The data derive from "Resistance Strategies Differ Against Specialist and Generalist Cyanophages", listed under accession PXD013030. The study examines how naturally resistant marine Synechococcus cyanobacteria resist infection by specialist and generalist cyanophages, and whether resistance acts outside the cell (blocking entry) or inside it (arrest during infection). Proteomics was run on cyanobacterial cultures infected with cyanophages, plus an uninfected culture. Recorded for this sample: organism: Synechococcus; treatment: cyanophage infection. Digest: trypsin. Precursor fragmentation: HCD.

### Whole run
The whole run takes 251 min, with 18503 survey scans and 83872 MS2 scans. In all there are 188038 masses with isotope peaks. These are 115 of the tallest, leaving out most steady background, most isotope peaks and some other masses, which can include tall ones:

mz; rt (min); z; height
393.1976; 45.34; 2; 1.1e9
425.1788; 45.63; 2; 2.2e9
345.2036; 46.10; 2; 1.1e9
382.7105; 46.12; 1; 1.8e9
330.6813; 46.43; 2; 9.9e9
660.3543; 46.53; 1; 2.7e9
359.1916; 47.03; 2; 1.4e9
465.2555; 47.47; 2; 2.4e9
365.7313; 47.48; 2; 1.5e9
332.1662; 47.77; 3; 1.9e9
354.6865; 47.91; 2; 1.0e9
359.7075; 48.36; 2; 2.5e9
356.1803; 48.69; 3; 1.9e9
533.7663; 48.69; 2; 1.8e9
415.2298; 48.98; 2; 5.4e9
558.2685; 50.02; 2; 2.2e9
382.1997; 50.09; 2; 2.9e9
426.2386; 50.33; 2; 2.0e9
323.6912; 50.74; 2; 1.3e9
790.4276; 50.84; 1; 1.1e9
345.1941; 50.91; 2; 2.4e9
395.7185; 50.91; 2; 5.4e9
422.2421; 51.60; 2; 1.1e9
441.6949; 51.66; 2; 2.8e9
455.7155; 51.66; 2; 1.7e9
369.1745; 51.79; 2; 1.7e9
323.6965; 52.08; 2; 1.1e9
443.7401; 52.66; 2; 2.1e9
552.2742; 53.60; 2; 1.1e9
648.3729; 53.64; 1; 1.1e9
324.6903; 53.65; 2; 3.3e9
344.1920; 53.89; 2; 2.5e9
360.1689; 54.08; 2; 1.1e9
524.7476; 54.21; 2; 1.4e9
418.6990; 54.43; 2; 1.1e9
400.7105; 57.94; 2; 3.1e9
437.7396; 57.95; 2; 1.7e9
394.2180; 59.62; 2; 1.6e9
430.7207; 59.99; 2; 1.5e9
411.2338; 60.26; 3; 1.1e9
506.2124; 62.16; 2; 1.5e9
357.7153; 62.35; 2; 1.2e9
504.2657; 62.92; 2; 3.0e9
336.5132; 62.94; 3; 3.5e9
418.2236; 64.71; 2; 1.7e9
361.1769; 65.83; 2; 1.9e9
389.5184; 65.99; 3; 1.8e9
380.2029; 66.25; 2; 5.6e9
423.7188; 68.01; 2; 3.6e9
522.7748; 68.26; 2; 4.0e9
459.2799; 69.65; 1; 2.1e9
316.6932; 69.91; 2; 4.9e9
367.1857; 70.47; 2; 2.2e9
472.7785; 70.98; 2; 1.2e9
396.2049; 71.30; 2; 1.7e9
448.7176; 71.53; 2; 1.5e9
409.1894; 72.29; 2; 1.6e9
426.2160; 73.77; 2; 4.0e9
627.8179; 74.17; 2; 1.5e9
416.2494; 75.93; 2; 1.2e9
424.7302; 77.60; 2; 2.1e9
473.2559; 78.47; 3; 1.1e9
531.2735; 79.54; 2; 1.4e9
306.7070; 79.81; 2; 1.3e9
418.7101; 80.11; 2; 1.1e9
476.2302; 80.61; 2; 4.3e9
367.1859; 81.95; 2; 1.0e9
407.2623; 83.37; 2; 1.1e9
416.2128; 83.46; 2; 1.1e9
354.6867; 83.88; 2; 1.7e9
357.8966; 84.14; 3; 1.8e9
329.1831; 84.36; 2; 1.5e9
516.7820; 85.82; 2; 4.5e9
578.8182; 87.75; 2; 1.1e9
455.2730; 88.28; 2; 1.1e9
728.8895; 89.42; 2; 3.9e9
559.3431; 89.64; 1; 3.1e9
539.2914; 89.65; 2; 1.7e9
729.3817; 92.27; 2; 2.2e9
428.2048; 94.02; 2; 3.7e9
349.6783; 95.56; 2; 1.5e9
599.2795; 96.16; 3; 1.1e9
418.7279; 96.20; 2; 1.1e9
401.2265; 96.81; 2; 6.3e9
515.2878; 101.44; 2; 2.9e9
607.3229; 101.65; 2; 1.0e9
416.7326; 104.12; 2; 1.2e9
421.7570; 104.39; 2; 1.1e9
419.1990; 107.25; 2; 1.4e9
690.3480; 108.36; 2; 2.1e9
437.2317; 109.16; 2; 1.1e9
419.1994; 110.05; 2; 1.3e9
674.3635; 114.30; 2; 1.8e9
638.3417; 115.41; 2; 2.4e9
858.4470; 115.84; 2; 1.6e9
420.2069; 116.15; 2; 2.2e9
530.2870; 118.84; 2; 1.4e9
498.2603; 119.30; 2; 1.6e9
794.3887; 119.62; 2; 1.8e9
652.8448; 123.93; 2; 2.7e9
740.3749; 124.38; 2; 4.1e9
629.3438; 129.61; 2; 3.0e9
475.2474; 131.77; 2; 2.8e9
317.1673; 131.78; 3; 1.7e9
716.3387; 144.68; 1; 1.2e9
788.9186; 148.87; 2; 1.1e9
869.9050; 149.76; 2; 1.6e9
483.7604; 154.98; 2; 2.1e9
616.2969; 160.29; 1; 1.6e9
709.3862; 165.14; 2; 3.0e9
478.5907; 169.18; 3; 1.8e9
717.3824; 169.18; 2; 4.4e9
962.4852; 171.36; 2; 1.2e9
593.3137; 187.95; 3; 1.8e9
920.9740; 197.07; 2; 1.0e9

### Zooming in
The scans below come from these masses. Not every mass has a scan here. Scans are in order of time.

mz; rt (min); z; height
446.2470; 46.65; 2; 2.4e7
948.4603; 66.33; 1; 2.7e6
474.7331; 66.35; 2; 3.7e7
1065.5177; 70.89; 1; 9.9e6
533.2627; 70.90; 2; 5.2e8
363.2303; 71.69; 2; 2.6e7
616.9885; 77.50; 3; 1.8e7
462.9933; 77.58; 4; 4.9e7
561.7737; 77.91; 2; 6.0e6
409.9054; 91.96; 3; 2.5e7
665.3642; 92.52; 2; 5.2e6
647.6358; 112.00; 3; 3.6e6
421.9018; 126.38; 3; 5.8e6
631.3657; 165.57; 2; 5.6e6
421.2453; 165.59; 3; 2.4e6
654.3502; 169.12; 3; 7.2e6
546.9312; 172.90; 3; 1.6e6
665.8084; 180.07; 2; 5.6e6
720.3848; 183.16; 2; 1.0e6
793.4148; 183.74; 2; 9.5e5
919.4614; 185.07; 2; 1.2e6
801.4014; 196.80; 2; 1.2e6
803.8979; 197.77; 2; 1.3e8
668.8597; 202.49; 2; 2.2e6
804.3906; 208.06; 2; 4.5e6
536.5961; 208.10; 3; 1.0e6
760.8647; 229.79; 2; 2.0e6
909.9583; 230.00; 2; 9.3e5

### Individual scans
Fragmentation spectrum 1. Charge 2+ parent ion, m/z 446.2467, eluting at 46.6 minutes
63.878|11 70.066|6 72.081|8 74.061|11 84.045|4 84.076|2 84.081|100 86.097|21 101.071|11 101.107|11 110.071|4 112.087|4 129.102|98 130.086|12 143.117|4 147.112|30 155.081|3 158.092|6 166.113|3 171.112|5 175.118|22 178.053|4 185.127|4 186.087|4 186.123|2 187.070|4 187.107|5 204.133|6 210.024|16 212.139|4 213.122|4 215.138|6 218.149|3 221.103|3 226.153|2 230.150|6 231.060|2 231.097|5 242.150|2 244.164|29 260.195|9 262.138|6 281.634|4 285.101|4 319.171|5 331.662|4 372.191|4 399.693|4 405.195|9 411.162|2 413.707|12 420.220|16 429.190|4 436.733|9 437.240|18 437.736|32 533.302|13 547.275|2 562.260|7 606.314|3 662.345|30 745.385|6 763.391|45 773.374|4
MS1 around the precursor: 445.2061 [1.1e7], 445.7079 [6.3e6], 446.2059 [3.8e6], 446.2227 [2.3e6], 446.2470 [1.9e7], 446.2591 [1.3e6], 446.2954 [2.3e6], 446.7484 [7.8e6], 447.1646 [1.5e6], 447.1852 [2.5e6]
Peptide call: KTEITGSR
Conf.: secure
Other possibilities: none close
Fragment annotation: y1 = 175.118, y3 = 319.171, y4 = 420.220, y5 = 533.302, y6 = 662.345, y7 = 763.391, b2 = 230.150, y1-NH3 = 158.092, y7-H2O = 745.385, b2-H2O = 212.139, b2-NH3 = 213.122, a1 = 101.107, precursor-H2O^2+ = 437.240, precursor-NH3^2+ = 437.736, T immonium = 74.061, E-H2O immonium = 84.045, K-NH3 immonium = 84.081, L/I immonium = 86.097, R-NH3 immonium = 112.087

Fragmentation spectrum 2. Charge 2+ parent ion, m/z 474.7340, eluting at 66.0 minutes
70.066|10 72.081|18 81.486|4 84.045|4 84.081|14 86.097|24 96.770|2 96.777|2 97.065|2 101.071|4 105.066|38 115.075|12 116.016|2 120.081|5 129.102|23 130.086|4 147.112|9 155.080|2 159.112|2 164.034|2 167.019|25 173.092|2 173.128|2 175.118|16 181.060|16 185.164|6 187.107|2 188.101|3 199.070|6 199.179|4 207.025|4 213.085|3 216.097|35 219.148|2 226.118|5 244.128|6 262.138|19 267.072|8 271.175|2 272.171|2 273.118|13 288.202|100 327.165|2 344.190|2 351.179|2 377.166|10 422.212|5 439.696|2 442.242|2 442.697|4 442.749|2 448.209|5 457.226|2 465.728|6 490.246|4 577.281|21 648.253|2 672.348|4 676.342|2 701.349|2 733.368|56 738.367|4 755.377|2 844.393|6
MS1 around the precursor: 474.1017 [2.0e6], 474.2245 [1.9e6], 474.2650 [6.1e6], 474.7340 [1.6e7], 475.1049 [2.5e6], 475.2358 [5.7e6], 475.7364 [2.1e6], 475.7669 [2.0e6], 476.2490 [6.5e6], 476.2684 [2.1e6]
Peptide call: SQGVSIDDK
Conf.: secure
Other possibilities: none close
Fragment annotation: y1 = 147.112, y2 = 262.138, y3 = 377.166, y4 = 490.246, y5 = 577.281, y6 = 676.342, y7 = 733.368, b2 = 216.097, b3 = 273.118, y1-H2O = 129.102, y1-NH3 = 130.086, y2-H2O = 244.128, y8-NH3 = 844.393, y8-H2O^2+ = 422.212, b2-NH3 = 199.070, a2 = 188.101, precursor-H2O^2+ = 465.728, int VS-CO = 159.112, int VS = 187.107, V immonium = 72.081, Q-NH3 immonium = 84.045, K-NH3 immonium = 84.081, L/I immonium = 86.097, Q immonium = 101.071

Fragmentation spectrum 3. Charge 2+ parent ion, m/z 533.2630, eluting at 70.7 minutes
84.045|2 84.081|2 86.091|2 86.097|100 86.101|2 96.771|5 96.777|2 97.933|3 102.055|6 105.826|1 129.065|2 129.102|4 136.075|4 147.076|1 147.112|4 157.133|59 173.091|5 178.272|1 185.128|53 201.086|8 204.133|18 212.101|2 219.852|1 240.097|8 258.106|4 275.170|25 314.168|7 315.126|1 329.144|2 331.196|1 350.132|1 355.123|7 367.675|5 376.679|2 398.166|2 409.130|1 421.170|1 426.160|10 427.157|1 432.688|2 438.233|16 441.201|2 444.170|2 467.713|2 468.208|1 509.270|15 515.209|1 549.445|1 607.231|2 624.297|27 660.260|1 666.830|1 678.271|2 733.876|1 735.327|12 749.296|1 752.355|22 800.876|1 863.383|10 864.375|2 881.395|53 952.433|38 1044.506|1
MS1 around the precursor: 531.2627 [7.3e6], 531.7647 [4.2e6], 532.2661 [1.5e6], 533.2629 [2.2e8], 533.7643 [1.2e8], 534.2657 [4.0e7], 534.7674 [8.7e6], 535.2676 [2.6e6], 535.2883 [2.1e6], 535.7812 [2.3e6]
Peptide call: LAEQDAYAGK
Conf.: secure
Other possibilities: none close
Fragment annotation: y1 = 147.112, y2 = 204.133, y3 = 275.170, y4 = 438.233, y5 = 509.270, y6 = 624.297, y7 = 752.355, y7^2+ = 376.679, y8 = 881.395, y8^2+ = 441.201, y9 = 952.433, b2 = 185.128, b3 = 314.168, y1-H2O = 129.102, y7-NH3 = 735.327, y7-H2O^2+ = 367.675, y8-H2O = 863.383, y8-NH3 = 864.375, y8-NH3^2+ = 432.688, y9-H2O^2+ = 467.713, y9-NH3^2+ = 468.208, a2 = 157.133, int AG = 129.065, int AE-CO = 173.091, int AE = 201.086, int EQ-H2O = 240.097, int EQ = 258.106, int QDA = 315.126, int AEQ = 329.144, int DAY = 350.132, int DAYA = 421.170, int AEQD = 444.170, E-H2O immonium = 84.045, K-NH3 immonium = 84.081, L/I immonium = 86.097, E immonium = 102.055, Y immonium = 136.075

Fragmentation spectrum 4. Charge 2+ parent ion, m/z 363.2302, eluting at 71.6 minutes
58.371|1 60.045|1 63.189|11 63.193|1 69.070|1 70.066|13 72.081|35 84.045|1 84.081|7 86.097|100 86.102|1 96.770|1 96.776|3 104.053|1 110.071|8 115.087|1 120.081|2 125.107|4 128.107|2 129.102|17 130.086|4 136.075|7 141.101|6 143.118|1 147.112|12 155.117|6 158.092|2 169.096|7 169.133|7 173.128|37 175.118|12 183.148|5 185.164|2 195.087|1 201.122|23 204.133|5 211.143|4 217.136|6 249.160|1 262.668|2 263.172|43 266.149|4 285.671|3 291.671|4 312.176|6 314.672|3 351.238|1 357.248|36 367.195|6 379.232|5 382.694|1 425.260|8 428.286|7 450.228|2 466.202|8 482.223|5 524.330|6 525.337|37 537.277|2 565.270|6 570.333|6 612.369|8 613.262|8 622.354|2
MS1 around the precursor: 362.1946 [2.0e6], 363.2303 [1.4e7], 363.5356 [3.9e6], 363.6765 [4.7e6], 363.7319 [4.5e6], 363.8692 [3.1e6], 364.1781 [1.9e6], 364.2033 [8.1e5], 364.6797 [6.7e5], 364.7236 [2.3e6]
Peptide call: LSPAPIK
Conf.: secure
Other possibilities: none close
Fragment annotation: y1 = 147.112, y3 = 357.248, y4 = 428.286, y5 = 525.337, y5^2+ = 263.172, y6 = 612.369, b2 = 201.122, y1-H2O = 129.102, y1-NH3 = 130.086, a2 = 173.128, int PA-CO = 141.101, int PA = 169.096, int PI-CO = 183.148, int PI = 211.143, int PAP = 266.149, int PAPI = 379.232, S immonium = 60.045, P immonium = 70.066, K-NH3 immonium = 84.081, L/I immonium = 86.097
Likely co-fragmented peptide: HGVDGVVIHR/3 at m/z 363.54, with y1 = 175.118, b2 = 195.087, y2 = 312.176, y3 = 425.260, b5 = 466.202, y4 = 524.330, b6 = 565.270

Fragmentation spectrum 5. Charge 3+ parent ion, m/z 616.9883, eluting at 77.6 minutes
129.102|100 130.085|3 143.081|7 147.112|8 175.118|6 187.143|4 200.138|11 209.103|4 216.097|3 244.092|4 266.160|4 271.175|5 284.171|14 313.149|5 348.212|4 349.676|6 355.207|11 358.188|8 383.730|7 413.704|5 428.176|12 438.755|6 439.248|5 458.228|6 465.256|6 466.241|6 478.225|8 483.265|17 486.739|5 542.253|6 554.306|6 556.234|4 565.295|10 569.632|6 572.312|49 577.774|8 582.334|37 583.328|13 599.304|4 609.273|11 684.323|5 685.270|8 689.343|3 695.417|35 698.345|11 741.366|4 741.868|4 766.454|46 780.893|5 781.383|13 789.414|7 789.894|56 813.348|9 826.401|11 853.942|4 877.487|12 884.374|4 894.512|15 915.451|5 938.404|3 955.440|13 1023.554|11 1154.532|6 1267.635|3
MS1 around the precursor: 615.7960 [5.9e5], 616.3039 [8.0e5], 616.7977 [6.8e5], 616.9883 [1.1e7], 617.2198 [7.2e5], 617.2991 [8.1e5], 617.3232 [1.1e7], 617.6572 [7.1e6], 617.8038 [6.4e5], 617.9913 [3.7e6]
Peptide call: AAKPSQDQEQALVQAHK
Conf.: secure
Other possibilities: none close
Fragment annotation: y1 = 147.112, y2 = 284.171, y3 = 355.207, y4 = 483.265, y5 = 582.334, y6 = 695.417, y6^2+ = 348.212, y7 = 766.454, y7^2+ = 383.730, y8 = 894.512, y9 = 1023.554, y13^2+ = 741.366, y14^2+ = 789.894, y15^2+ = 853.942, y15^3+ = 569.632, b2 = 143.081, b3 = 271.175, b7 = 698.345, b7^2+ = 349.676, b8 = 826.401, b8^2+ = 413.704, b9 = 955.440, b9^2+ = 478.225, b10^2+ = 542.253, b11 = 1154.532, b11^2+ = 577.774, y1-H2O = 129.102, y1-NH3 = 130.085, y2-H2O = 266.160, y4-H2O = 465.256, y4-NH3 = 466.241, y8-NH3 = 877.487, y8-NH3^2+ = 439.248, y12-NH3^2+ = 689.343, y14-H2O^2+ = 780.893, y14-NH3^2+ = 781.383, int AK = 200.138, int AH = 209.103, int SQ = 216.097, int QD = 244.092, int PSQ = 313.149, int PSQD = 428.176, int PSQDQ = 556.234, y13^2+ isotope = 741.868

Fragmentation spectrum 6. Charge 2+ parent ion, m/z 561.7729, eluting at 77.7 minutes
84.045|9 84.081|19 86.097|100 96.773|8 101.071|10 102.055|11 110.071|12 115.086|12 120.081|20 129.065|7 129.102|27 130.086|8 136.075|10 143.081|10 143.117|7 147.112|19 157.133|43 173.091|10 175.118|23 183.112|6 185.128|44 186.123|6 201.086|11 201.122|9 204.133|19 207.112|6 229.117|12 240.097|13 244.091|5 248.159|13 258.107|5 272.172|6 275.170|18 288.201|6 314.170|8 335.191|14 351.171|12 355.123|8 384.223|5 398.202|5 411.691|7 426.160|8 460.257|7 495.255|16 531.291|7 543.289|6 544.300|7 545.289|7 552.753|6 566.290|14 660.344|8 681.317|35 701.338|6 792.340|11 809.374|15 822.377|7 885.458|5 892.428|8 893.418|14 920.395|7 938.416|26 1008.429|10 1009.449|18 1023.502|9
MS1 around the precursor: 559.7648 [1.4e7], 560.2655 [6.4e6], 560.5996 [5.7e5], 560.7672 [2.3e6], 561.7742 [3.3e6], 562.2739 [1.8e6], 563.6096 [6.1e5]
Peptide call: no reliable match

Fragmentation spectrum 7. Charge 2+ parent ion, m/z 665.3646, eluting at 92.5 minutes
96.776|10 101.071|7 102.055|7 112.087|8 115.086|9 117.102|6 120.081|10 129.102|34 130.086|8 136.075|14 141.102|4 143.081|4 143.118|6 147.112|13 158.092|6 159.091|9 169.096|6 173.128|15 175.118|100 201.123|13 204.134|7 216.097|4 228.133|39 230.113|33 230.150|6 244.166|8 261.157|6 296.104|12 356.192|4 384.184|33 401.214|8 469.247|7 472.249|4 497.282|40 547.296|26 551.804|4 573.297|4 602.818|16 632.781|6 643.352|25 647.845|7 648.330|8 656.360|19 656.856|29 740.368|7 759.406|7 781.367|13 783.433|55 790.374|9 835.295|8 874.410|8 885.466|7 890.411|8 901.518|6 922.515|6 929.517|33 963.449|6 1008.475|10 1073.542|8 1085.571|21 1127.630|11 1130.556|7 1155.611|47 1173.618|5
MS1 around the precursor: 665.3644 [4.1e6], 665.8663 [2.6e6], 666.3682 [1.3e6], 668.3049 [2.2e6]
Peptide call: VQYRPLTAPER
Conf.: secure
Other possibilities: none close
Fragment annotation: y1 = 175.118, y3 = 401.214, y4 = 472.249, y5 = 573.297, y7 = 783.433, y9^2+ = 551.804, b2 = 228.133, b4 = 547.296, b8 = 929.517, b10 = 1155.611, y1-NH3 = 158.092, y3-NH3 = 384.184, y8-NH3 = 922.515, y9-NH3 = 1085.571, a8 = 901.518, precursor-H2O^2+ = 656.360, precursor-NH3^2+ = 656.856, int AP-CO = 141.102, int AP = 169.096, Q immonium = 101.071, E immonium = 102.055, R-NH3 immonium = 112.087, Y immonium = 136.075

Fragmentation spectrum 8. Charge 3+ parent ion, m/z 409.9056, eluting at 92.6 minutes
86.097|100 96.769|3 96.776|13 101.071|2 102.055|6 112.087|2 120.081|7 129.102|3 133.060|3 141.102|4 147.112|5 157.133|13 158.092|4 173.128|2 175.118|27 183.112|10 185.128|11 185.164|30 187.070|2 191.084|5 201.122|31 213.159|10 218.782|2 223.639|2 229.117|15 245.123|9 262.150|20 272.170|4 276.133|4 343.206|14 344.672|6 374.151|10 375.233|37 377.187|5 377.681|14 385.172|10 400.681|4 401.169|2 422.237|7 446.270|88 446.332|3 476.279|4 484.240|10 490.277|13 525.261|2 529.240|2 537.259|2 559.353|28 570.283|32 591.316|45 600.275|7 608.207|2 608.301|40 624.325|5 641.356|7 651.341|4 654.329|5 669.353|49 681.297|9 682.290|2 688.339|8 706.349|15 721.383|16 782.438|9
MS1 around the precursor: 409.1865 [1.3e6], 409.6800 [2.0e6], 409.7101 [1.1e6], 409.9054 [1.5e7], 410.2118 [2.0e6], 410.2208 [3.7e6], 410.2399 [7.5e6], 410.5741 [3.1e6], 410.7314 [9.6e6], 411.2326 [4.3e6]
Peptide call: KPTGE[Carbamidomethyl]VLAISR
Conf.: outside chance
Other possibilities: K[Carbamidomethyl]PTGEVLAISR (outside chance); [Carbamidomethyl]-KPTGEVLAISR (outside chance)
Localization is not certain.
Fragment annotation, assuming the first: y1 = 175.118, y2 = 262.150, y3 = 375.233, y4 = 446.270, y4^2+ = 223.639, y5 = 559.353, b5 = 570.283, b6 = 669.353, b7 = 782.438, y1-NH3 = 158.092, y2-NH3 = 245.123, b6-H2O = 651.341, a6 = 641.356, int LA-CO = 157.133, int IS-CO = 173.128, int IS-H2O = 183.112, int LA = 185.128, int VL-CO = 185.164, int IS = 201.122, int VL = 213.159, L/I immonium = 86.097, R-NH3 immonium = 112.087

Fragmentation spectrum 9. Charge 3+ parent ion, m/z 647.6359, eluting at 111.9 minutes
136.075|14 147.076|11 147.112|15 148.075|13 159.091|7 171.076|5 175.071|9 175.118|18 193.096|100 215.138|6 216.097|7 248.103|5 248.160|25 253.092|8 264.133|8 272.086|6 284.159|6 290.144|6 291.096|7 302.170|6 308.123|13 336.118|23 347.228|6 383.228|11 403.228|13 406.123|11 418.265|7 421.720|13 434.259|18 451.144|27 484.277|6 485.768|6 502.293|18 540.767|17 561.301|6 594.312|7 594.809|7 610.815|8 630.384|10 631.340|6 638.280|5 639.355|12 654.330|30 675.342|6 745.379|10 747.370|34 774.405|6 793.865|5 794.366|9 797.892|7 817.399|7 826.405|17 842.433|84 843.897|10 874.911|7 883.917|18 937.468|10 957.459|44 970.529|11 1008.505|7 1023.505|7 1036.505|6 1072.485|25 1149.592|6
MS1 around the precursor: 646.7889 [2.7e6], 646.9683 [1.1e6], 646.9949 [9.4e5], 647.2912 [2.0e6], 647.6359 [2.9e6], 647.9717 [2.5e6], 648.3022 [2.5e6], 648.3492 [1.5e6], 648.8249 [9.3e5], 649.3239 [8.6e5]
Peptide call: SSDGTWSSYPSRPDTAVK
Conf.: secure
Other possibilities: none close
Fragment annotation: y1 = 147.112, y4 = 418.265, y9 = 970.529, y9^2+ = 485.768, y11^2+ = 610.815, y12^2+ = 654.330, y13^2+ = 747.370, y14^2+ = 797.892, y15^2+ = 826.405, y16^2+ = 883.917, b2 = 175.071, y15-H2O^2+ = 817.399, y16-H2O^2+ = 874.911, b3-H2O = 272.086, a2 = 147.076, Y immonium = 136.075, W immonium = 159.091

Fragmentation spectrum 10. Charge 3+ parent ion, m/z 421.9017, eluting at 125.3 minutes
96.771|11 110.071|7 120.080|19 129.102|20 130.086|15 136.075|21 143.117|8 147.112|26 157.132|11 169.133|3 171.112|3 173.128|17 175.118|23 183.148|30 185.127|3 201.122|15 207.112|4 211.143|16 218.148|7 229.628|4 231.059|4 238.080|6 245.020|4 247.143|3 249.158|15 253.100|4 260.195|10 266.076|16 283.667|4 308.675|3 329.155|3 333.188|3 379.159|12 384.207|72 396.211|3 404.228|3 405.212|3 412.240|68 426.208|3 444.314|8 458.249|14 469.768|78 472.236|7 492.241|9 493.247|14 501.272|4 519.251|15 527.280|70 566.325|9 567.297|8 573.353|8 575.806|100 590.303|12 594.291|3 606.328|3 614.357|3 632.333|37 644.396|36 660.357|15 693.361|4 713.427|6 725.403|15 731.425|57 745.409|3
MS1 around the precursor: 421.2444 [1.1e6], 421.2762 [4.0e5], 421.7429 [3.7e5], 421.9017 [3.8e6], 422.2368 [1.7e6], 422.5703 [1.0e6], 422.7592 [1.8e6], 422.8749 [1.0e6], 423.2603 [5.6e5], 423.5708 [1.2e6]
Peptide call: LPDGRPAVPWR
Conf.: secure
Other possibilities: none close
Fragment annotation: y1 = 175.118, y3 = 458.249, y3^2+ = 229.628, y6 = 725.403, y8^2+ = 469.768, y9^2+ = 527.280, y10^2+ = 575.806, y10^3+ = 384.207, b2 = 211.143, y10-NH3^2+ = 567.297, a2 = 183.148, int DGR = 329.155, int PDGR = 426.208
Likely co-fragmented peptide: LSAEALIK/2 at m/z 422.76, with y1 = 147.112, b2 = 201.122, y2 = 260.195, y4 = 444.314, b5 = 472.236, y5 = 573.353, y6 = 644.396, y7 = 731.425

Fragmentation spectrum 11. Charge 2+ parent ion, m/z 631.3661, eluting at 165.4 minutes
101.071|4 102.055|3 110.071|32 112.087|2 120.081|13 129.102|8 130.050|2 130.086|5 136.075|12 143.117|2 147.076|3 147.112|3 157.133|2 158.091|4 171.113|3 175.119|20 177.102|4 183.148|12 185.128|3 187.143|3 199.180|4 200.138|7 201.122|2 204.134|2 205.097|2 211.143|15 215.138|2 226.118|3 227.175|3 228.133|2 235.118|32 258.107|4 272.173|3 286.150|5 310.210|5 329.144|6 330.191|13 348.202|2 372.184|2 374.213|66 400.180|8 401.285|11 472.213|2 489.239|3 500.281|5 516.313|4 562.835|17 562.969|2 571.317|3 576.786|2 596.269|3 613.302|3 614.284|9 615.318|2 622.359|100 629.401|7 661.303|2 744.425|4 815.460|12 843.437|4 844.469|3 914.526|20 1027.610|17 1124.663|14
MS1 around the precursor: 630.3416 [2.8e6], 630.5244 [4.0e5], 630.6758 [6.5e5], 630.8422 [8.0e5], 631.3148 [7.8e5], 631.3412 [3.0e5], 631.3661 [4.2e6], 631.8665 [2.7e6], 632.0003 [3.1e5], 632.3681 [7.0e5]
Peptide call: HPLVADLDLIR
Conf.: secure
Other possibilities: none close
Fragment annotation: y1 = 175.119, y3 = 401.285, y4 = 516.313, y5 = 629.401, y6 = 744.425, y7 = 815.460, y8 = 914.526, y9 = 1027.610, y10 = 1124.663, y10^2+ = 562.835, b2 = 235.118, b3 = 348.202, y1-NH3 = 158.091, b3-H2O = 330.191, b6-H2O = 615.318, b8-H2O = 843.437, precursor-H2O^2+ = 622.359, int VA-CO = 143.117, int VA = 171.113, int PL-CO = 183.148, int LI-CO = 199.180, int PL = 211.143, int LI = 227.175, int PLV = 310.210, H immonium = 110.071, R-NH3 immonium = 112.087

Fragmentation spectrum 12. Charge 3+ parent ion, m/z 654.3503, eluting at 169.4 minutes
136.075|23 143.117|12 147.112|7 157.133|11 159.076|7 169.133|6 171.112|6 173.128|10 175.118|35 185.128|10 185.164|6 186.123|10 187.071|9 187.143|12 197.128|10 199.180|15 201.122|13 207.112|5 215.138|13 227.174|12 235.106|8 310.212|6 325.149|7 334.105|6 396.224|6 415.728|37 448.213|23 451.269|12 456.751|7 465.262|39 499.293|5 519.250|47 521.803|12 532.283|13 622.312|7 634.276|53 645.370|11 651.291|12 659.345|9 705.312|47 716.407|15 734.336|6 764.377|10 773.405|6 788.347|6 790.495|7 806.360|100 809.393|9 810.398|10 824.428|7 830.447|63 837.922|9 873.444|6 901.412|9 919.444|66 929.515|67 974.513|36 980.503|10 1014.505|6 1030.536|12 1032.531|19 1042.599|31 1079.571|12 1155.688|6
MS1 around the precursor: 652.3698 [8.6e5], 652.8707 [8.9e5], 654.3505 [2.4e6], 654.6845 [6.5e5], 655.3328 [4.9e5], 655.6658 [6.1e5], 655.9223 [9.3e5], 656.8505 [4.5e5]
Peptide call: PTHPVLANVLLTADAGTDR
Conf.: secure
Other possibilities: none close
Fragment annotation: y1 = 175.118, y4 = 448.213, y5 = 519.250, y6 = 634.276, y7 = 705.312, y8 = 806.360, y9 = 919.444, y10 = 1032.531, b5 = 532.283, b6 = 645.370, b7 = 716.407, b8 = 830.447, b8^2+ = 415.728, b9 = 929.515, b9^2+ = 465.262, b10 = 1042.599, b10^2+ = 521.803, b11 = 1155.688, y8-H2O = 788.347, b9-NH3^2+ = 456.751, a2 = 171.112, int LA-CO = 157.133, int GT = 159.076, int PV-CO = 169.133, int LA = 185.128, int AD = 187.071, int LT-CO = 187.143, int PV = 197.128, int LL-CO = 199.180, int LT = 215.138, int LL = 227.174, int PVL = 310.212

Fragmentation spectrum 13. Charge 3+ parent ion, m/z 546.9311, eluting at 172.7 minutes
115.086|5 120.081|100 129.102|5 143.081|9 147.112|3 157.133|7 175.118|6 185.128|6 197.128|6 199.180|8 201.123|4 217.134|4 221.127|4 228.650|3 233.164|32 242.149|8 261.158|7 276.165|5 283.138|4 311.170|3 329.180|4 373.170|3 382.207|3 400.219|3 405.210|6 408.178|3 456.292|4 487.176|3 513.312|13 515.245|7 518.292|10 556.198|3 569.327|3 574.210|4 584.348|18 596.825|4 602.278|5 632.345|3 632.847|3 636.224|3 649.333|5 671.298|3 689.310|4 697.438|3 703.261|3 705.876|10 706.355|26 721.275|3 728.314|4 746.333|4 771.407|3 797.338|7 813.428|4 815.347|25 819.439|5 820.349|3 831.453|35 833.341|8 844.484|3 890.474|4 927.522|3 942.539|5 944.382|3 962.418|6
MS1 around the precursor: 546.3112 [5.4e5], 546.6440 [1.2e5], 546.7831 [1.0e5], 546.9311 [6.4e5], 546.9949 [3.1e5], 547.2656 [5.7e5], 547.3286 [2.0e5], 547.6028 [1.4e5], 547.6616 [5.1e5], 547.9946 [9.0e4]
Peptide call: ANETM[Dioxidation]GIALGMIETR
Conf.: outside chance
Other possibilities: none close
Fragment annotation: y1 = 175.118, y2 = 276.165, y3 = 405.210, y4 = 518.292, y5 = 649.333, y6 = 706.355, y7 = 819.439, y8 = 890.474, b6 = 636.224, b8 = 820.349

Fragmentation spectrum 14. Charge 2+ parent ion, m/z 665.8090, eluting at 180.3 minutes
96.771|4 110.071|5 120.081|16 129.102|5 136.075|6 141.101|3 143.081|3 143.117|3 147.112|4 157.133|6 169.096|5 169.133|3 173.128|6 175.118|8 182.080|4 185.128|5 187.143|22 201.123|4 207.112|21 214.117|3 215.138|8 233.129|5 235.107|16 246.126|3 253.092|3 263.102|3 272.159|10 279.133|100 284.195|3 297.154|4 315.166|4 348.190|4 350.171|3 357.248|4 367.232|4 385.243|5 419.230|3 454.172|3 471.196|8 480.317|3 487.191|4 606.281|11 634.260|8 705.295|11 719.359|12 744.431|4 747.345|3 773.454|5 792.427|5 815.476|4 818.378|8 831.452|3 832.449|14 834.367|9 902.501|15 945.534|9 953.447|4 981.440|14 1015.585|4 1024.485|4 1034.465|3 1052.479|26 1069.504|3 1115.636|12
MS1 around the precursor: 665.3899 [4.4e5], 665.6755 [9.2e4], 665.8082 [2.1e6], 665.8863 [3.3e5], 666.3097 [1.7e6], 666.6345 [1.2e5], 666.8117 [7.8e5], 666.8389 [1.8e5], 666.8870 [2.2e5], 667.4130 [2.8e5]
Peptide call: SFIAYHDFAPY
Conf.: secure
Other possibilities: none close
Fragment annotation: y1 = 182.080, y2 = 279.133, y3 = 350.171, b2 = 235.107, b3 = 348.190, b4 = 419.230, b7 = 834.367, b8 = 981.440, b9 = 1052.479, b9-H2O = 1034.465, a2 = 207.112, a8 = 953.447, a9 = 1024.485, int AP-CO = 141.101, int IA-CO = 157.133, int AP = 169.096, int IA = 185.128, int HD = 253.092, int DF = 263.102, int HDFA = 471.196, int AYHD = 487.191, H immonium = 110.071, F immonium = 120.081, Y immonium = 136.075

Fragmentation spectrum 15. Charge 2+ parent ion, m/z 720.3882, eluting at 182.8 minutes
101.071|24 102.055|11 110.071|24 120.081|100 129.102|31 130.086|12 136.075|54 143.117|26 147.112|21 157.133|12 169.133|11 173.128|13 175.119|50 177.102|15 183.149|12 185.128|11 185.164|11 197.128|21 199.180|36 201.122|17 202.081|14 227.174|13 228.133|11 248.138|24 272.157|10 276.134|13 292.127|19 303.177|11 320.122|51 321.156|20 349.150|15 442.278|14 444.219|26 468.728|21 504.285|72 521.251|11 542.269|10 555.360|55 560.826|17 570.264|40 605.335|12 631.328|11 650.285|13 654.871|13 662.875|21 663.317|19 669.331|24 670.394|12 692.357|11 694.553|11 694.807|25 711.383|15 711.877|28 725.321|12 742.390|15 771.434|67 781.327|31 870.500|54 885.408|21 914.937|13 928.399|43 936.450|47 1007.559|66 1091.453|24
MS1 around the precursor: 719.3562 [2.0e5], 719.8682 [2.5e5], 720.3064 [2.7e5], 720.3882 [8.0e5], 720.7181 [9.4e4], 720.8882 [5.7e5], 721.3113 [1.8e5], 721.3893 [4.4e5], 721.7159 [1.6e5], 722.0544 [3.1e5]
Peptide call: N[Deamidated]GFIHVTDLGPLR
Conf.: secure
Other possibilities: none close
Fragment annotation: y1 = 175.119, y4 = 442.278, y5 = 555.360, y6 = 670.394, y7 = 771.434, y8 = 870.500, y9 = 1007.559, y9^2+ = 504.285, y10^2+ = 560.826, y12^2+ = 662.875, b3 = 320.122, b5 = 570.264, b6 = 669.331, b8 = 885.408, a3 = 292.127, a5 = 542.269, precursor-H2O^2+ = 711.383, precursor-NH3^2+ = 711.877, int VT-CO = 173.128, int VT = 201.122, H immonium = 110.071, F immonium = 120.081

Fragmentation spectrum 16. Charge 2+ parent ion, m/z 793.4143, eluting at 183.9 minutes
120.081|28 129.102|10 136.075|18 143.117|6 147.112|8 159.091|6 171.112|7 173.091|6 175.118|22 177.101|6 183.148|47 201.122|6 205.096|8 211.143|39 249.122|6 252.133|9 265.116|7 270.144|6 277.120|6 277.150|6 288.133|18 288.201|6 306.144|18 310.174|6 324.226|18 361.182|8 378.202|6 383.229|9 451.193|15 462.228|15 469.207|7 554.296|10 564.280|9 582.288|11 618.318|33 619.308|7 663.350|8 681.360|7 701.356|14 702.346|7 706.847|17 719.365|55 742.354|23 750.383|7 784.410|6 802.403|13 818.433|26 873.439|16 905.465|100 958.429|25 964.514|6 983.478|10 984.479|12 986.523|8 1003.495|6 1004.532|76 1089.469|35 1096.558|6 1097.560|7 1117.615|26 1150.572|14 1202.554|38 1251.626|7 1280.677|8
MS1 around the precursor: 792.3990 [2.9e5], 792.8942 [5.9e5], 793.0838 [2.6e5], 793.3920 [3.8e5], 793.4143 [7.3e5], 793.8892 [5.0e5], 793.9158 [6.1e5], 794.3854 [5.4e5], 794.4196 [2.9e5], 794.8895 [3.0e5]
Peptide call: GFTYLVSVTGVTGER
Conf.: secure
Other possibilities: none close
Fragment annotation: y1 = 175.118, y3 = 361.182, y4 = 462.228, y6 = 618.318, y7 = 719.365, y8 = 818.433, y9 = 905.465, y10 = 1004.532, y11 = 1117.615, y12 = 1280.677, b2 = 205.096, b3 = 306.144, b4 = 469.207, b5 = 582.288, b6 = 681.360, y7-H2O = 701.356, y10-H2O = 986.523, b3-H2O = 288.133, b4-H2O = 451.193, b5-H2O = 564.280, b6-H2O = 663.350, b7-H2O = 750.383, a2 = 177.101, a5 = 554.296, precursor-H2O^2+ = 784.410, int VT = 201.122, int FT = 249.122, int TY = 265.116, int TYL = 378.202, F immonium = 120.081, Y immonium = 136.075

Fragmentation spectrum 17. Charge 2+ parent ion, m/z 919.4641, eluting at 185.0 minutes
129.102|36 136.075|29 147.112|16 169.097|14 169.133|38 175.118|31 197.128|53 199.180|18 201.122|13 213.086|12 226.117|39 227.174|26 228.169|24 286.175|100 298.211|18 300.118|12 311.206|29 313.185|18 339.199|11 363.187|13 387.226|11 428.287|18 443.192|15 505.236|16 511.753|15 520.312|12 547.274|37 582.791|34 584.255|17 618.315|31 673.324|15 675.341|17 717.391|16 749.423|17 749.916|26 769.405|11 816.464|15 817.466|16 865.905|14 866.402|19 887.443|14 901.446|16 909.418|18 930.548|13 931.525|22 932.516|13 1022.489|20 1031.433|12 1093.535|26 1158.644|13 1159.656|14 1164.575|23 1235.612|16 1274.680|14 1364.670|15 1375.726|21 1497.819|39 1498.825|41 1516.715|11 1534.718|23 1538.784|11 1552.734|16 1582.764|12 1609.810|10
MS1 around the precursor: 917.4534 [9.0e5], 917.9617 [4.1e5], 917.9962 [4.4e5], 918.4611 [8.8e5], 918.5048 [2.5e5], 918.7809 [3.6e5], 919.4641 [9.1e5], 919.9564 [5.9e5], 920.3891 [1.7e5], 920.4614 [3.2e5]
Peptide call: NAHNFPLDLAAAESTPVA
Conf.: probable
Other possibilities: none close
Fragment annotation: y3 = 286.175, y4 = 387.226, b5 = 584.255, b8 = 909.418, b9^2+ = 511.753, b10 = 1093.535, b10^2+ = 547.274, b11 = 1164.575, b11^2+ = 582.791, b12 = 1235.612, b12^2+ = 618.315, b15 = 1552.734, b15-H2O = 1534.718

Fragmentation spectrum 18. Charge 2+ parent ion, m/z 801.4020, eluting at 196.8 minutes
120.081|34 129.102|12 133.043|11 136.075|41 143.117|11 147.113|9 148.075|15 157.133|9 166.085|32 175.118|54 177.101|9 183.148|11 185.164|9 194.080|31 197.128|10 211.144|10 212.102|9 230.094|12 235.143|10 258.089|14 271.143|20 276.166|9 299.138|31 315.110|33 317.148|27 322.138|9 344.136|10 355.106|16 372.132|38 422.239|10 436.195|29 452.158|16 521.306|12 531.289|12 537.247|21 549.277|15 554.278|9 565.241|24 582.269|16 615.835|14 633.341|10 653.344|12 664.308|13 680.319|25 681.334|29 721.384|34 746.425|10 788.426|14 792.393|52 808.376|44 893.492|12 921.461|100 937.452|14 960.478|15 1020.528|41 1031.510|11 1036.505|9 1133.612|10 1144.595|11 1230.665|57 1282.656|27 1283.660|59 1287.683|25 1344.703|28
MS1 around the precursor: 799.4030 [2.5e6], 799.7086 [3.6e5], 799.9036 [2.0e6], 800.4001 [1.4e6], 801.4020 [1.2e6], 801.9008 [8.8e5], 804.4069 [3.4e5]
Peptide call: C[Carbamidomethyl]PGGPLVLQMIC[Carbamidomethyl]TR
Conf.: secure
Other possibilities: none close
Fragment annotation: y1 = 175.118, y2 = 276.166, y3 = 436.195, y4 = 549.277, y5 = 680.319, y6 = 808.376, y7 = 921.461, y8 = 1020.528, y9 = 1133.612, y10 = 1230.665, y10^2+ = 615.835, y11 = 1287.683, y12 = 1344.703, y13^2+ = 721.384, b2 = 258.089, b3 = 315.110, b4 = 372.132, b6 = 582.269, b7 = 681.334, a1 = 133.043, a2 = 230.094, a4 = 344.136, a7 = 653.344, precursor-H2O^2+ = 792.393, int PL-CO = 183.148, int PL = 211.144, int PGG = 212.102, int PGGPL = 422.239, int PGGPLV = 521.306

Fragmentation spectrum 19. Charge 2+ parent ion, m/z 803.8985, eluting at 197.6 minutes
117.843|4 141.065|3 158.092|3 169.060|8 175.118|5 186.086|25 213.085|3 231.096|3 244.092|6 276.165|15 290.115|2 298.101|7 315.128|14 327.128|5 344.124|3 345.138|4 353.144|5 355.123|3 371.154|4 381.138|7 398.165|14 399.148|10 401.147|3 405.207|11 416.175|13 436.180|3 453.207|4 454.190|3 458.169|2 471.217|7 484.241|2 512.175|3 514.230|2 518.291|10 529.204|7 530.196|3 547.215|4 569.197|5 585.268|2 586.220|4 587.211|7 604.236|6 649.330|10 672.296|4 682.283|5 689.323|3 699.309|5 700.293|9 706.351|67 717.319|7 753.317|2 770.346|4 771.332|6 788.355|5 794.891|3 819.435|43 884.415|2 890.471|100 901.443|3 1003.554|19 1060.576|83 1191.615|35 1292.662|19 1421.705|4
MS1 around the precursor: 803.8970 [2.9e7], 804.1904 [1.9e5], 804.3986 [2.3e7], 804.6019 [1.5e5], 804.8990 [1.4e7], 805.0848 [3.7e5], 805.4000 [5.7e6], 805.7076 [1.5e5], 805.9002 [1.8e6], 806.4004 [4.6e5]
Peptide call: ANETMGIALGMIETR
Conf.: secure
Other possibilities: none close
Fragment annotation: y1 = 175.118, y2 = 276.165, y3 = 405.207, y4 = 518.291, y5 = 649.330, y6 = 706.351, y7 = 819.435, y8 = 890.471, y9 = 1003.554, y10 = 1060.576, y11 = 1191.615, y12 = 1292.662, y13 = 1421.705, b2 = 186.086, b3 = 315.128, b4 = 416.175, b5 = 547.215, b6 = 604.236, b7 = 717.319, b8 = 788.355, b9 = 901.443, y6-NH3 = 689.323, b2-NH3 = 169.060, b3-NH3 = 298.101, b4-H2O = 398.165, b4-NH3 = 399.148, b5-H2O = 529.204, b6-H2O = 586.220, b6-NH3 = 587.211, b7-H2O = 699.309, b7-NH3 = 700.293, b8-H2O = 770.346, b8-NH3 = 771.332, b9-NH3 = 884.415, a2 = 158.092, precursor-H2O^2+ = 794.891, int ET-H2O = 213.085, int ET = 231.096, int NE = 244.092, int TMG = 290.115, int NET-H2O = 327.128, int NET = 345.138

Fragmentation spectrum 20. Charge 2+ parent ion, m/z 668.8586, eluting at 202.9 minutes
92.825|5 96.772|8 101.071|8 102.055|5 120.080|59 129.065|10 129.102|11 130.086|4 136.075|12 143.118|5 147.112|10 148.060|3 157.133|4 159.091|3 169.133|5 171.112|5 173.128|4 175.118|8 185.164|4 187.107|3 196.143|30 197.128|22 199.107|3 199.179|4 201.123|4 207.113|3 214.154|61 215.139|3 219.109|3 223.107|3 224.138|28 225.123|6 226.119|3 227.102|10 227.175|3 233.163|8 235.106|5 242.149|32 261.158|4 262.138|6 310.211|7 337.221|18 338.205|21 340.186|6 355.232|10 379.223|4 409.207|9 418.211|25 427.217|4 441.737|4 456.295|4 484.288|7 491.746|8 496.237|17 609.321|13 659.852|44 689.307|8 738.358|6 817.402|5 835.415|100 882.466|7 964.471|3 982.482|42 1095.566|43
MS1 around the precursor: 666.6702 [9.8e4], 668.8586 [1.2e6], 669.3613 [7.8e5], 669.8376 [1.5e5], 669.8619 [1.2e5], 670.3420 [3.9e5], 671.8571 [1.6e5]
Peptide call: QIIFPEISFDK
Conf.: secure
Other possibilities: none close
Fragment annotation: y1 = 147.112, y2 = 262.138, y3 = 409.207, y4 = 496.237, y5 = 609.321, y6 = 738.358, y7 = 835.415, y7^2+ = 418.211, y8 = 982.482, y8^2+ = 491.746, y9 = 1095.566, b2 = 242.149, b3 = 355.232, y1-H2O = 129.102, y1-NH3 = 130.086, y7-H2O = 817.402, y8-H2O = 964.471, b2-H2O = 224.138, b2-NH3 = 225.123, b3-H2O = 337.221, b3-NH3 = 338.205, b4-H2O = 484.288, a1 = 101.071, a2 = 214.154, precursor-H2O^2+ = 659.852, int IS-CO = 173.128, int PE-CO = 199.107, int II-CO = 199.179, int IS = 201.123, int SF-CO = 207.113, int PE = 227.102, int II = 227.175, int IF-CO = 233.163, int SF = 235.106, int IF = 261.158, int PEI = 340.186, int PEIS = 427.217, int PEISFD = 689.307, E immonium = 102.055, F immonium = 120.080

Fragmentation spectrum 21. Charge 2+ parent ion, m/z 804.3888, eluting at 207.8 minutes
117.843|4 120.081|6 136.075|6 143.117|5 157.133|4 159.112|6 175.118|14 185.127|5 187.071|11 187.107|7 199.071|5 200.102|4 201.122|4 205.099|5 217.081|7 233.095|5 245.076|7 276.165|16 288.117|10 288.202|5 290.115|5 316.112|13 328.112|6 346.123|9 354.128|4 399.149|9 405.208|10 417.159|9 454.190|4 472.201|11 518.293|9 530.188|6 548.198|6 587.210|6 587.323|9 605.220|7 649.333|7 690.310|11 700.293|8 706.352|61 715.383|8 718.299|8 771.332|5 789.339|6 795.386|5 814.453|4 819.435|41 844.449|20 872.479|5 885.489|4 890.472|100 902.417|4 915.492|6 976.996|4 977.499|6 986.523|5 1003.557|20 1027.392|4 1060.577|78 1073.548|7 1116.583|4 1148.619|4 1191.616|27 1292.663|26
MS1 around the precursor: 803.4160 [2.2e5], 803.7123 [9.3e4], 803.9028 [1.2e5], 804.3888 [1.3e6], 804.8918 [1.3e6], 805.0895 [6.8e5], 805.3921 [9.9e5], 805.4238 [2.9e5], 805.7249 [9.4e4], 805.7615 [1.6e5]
Compared with scan 19, the neutral mass is about 0.98 Da heavier. Recurring here: that scan's y5, y6, y7, y8, y9, y10, y11 and y12. Shifted by that mass: scan 19's b2 to 187.071, b3 to 316.112, b4 to 417.159, b5 to 548.198, b6 to 605.220.
Peptide call: AN[Deamidated]ETMGIALGMIETR
Conf.: secure
Other possibilities: none close
Fragment annotation: y1 = 175.118, y2 = 276.165, y3 = 405.208, y4 = 518.293, y5 = 649.333, y6 = 706.352, y7 = 819.435, y8 = 890.472, y9 = 1003.557, y10 = 1060.577, y11 = 1191.616, y12 = 1292.663, b2 = 187.071, b3 = 316.112, b4 = 417.159, b5 = 548.198, b6 = 605.220, b7 = 718.299, b8 = 789.339, b9 = 902.417, y9-NH3 = 986.523, b4-H2O = 399.149, b5-H2O = 530.188, b6-H2O = 587.210, b7-H2O = 700.293, b8-H2O = 771.332, a3 = 288.117, a7 = 690.310, precursor-H2O^2+ = 795.386, int IA-CO = 157.133, int IA = 185.127, int TM-CO = 205.099, int N[Deamidated]E-CO = 217.081, int TM = 233.095, int N[Deamidated]E = 245.076, int TMG = 290.115, int N[Deamidated]ET-H2O = 328.112, int N[Deamidated]ET = 346.123

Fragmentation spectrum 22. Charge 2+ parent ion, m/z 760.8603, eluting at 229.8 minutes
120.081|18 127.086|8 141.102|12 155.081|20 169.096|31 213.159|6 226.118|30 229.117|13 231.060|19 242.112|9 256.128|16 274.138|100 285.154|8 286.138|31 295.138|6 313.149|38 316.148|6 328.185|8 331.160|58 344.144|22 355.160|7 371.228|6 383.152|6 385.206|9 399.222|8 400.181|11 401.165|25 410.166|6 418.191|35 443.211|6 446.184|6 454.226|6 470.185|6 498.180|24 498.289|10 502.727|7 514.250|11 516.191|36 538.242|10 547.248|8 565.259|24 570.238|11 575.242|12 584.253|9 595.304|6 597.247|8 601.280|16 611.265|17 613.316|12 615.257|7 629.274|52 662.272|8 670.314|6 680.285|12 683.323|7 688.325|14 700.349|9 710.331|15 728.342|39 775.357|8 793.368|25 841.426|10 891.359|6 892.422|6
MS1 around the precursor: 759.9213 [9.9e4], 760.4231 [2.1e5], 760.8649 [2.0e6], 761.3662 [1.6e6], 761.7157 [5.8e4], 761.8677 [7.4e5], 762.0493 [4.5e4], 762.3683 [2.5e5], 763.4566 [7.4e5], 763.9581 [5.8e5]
Peptide call: DDLGDLVLDFSGPAS
Conf.: secure
Other possibilities: none close
Fragment annotation: y3 = 274.138, y4 = 331.160, y5 = 418.191, y6 = 565.259, y7 = 680.285, y8 = 793.368, b2 = 231.060, b3 = 344.144, b4 = 401.165, b5 = 516.191, b6 = 629.274, b7 = 728.342, b8 = 841.426, y3-H2O = 256.128, y4-H2O = 313.149, y5-H2O = 400.181, y6-H2O = 547.248, y7-H2O = 662.272, y8-H2O = 775.357, b4-H2O = 383.152, b5-H2O = 498.180, b6-H2O = 611.265, b7-H2O = 710.331, a3 = 316.148, a6 = 601.280, a7 = 700.349, int GP-CO = 127.086, int PA-CO = 141.102, int GP = 155.081, int PA = 169.096, int LV = 213.159, int GPA = 226.118, int DL = 229.117, int SGP = 242.112, int DLG = 286.138, int DLV = 328.185, int GDLV = 385.206, int LGDL = 399.222, F immonium = 120.081

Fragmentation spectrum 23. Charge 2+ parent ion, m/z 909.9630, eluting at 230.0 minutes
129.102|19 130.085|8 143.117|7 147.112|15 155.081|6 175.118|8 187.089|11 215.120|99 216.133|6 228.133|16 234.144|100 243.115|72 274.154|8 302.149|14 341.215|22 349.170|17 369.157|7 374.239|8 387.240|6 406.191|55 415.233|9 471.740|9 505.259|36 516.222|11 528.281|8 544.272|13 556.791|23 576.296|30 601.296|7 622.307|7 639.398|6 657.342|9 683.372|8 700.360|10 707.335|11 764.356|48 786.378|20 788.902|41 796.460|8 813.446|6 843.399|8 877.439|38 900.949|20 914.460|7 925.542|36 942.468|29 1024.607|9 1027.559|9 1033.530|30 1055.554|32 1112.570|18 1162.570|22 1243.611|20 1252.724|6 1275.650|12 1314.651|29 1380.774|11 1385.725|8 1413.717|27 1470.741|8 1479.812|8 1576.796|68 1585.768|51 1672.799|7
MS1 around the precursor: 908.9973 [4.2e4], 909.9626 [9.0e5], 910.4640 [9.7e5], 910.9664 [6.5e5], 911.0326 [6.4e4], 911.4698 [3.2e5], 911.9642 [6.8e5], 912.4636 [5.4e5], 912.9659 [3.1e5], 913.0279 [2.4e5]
Peptide call: no reliable match

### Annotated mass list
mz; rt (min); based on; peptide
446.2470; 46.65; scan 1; KTEITGSR
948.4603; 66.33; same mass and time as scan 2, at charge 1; SQGVSIDDK
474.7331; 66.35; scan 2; SQGVSIDDK
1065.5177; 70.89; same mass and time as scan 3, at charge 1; LAEQDAYAGK
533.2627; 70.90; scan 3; LAEQDAYAGK
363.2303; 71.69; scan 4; LSPAPIK
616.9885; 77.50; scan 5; AAKPSQDQEQALVQAHK
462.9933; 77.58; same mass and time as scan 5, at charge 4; AAKPSQDQEQALVQAHK
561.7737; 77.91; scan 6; no label
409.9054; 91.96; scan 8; KPTGE[Carbamidomethyl]VLAISR (only a guess)
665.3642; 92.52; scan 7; VQYRPLTAPER
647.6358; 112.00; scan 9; SSDGTWSSYPSRPDTAVK
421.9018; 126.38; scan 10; LPDGRPAVPWR
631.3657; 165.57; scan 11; HPLVADLDLIR
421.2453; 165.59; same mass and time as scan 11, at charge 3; HPLVADLDLIR
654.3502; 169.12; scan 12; PTHPVLANVLLTADAGTDR
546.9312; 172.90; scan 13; ANETM[Dioxidation]GIALGMIETR (only a guess)
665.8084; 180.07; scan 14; SFIAYHDFAPY
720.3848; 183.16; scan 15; N[Deamidated]GFIHVTDLGPLR
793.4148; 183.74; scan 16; GFTYLVSVTGVTGER
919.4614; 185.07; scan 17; NAHNFPLDLAAAESTPVA
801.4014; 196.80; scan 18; C[Carbamidomethyl]PGGPLVLQMIC[Carbamidomethyl]TR
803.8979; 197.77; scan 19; ANETMGIALGMIETR
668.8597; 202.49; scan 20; QIIFPEISFDK
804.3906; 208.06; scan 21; AN[Deamidated]ETMGIALGMIETR
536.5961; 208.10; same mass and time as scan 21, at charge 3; AN[Deamidated]ETMGIALGMIETR
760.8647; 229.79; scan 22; DDLGDLVLDFSGPAS
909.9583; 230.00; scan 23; no label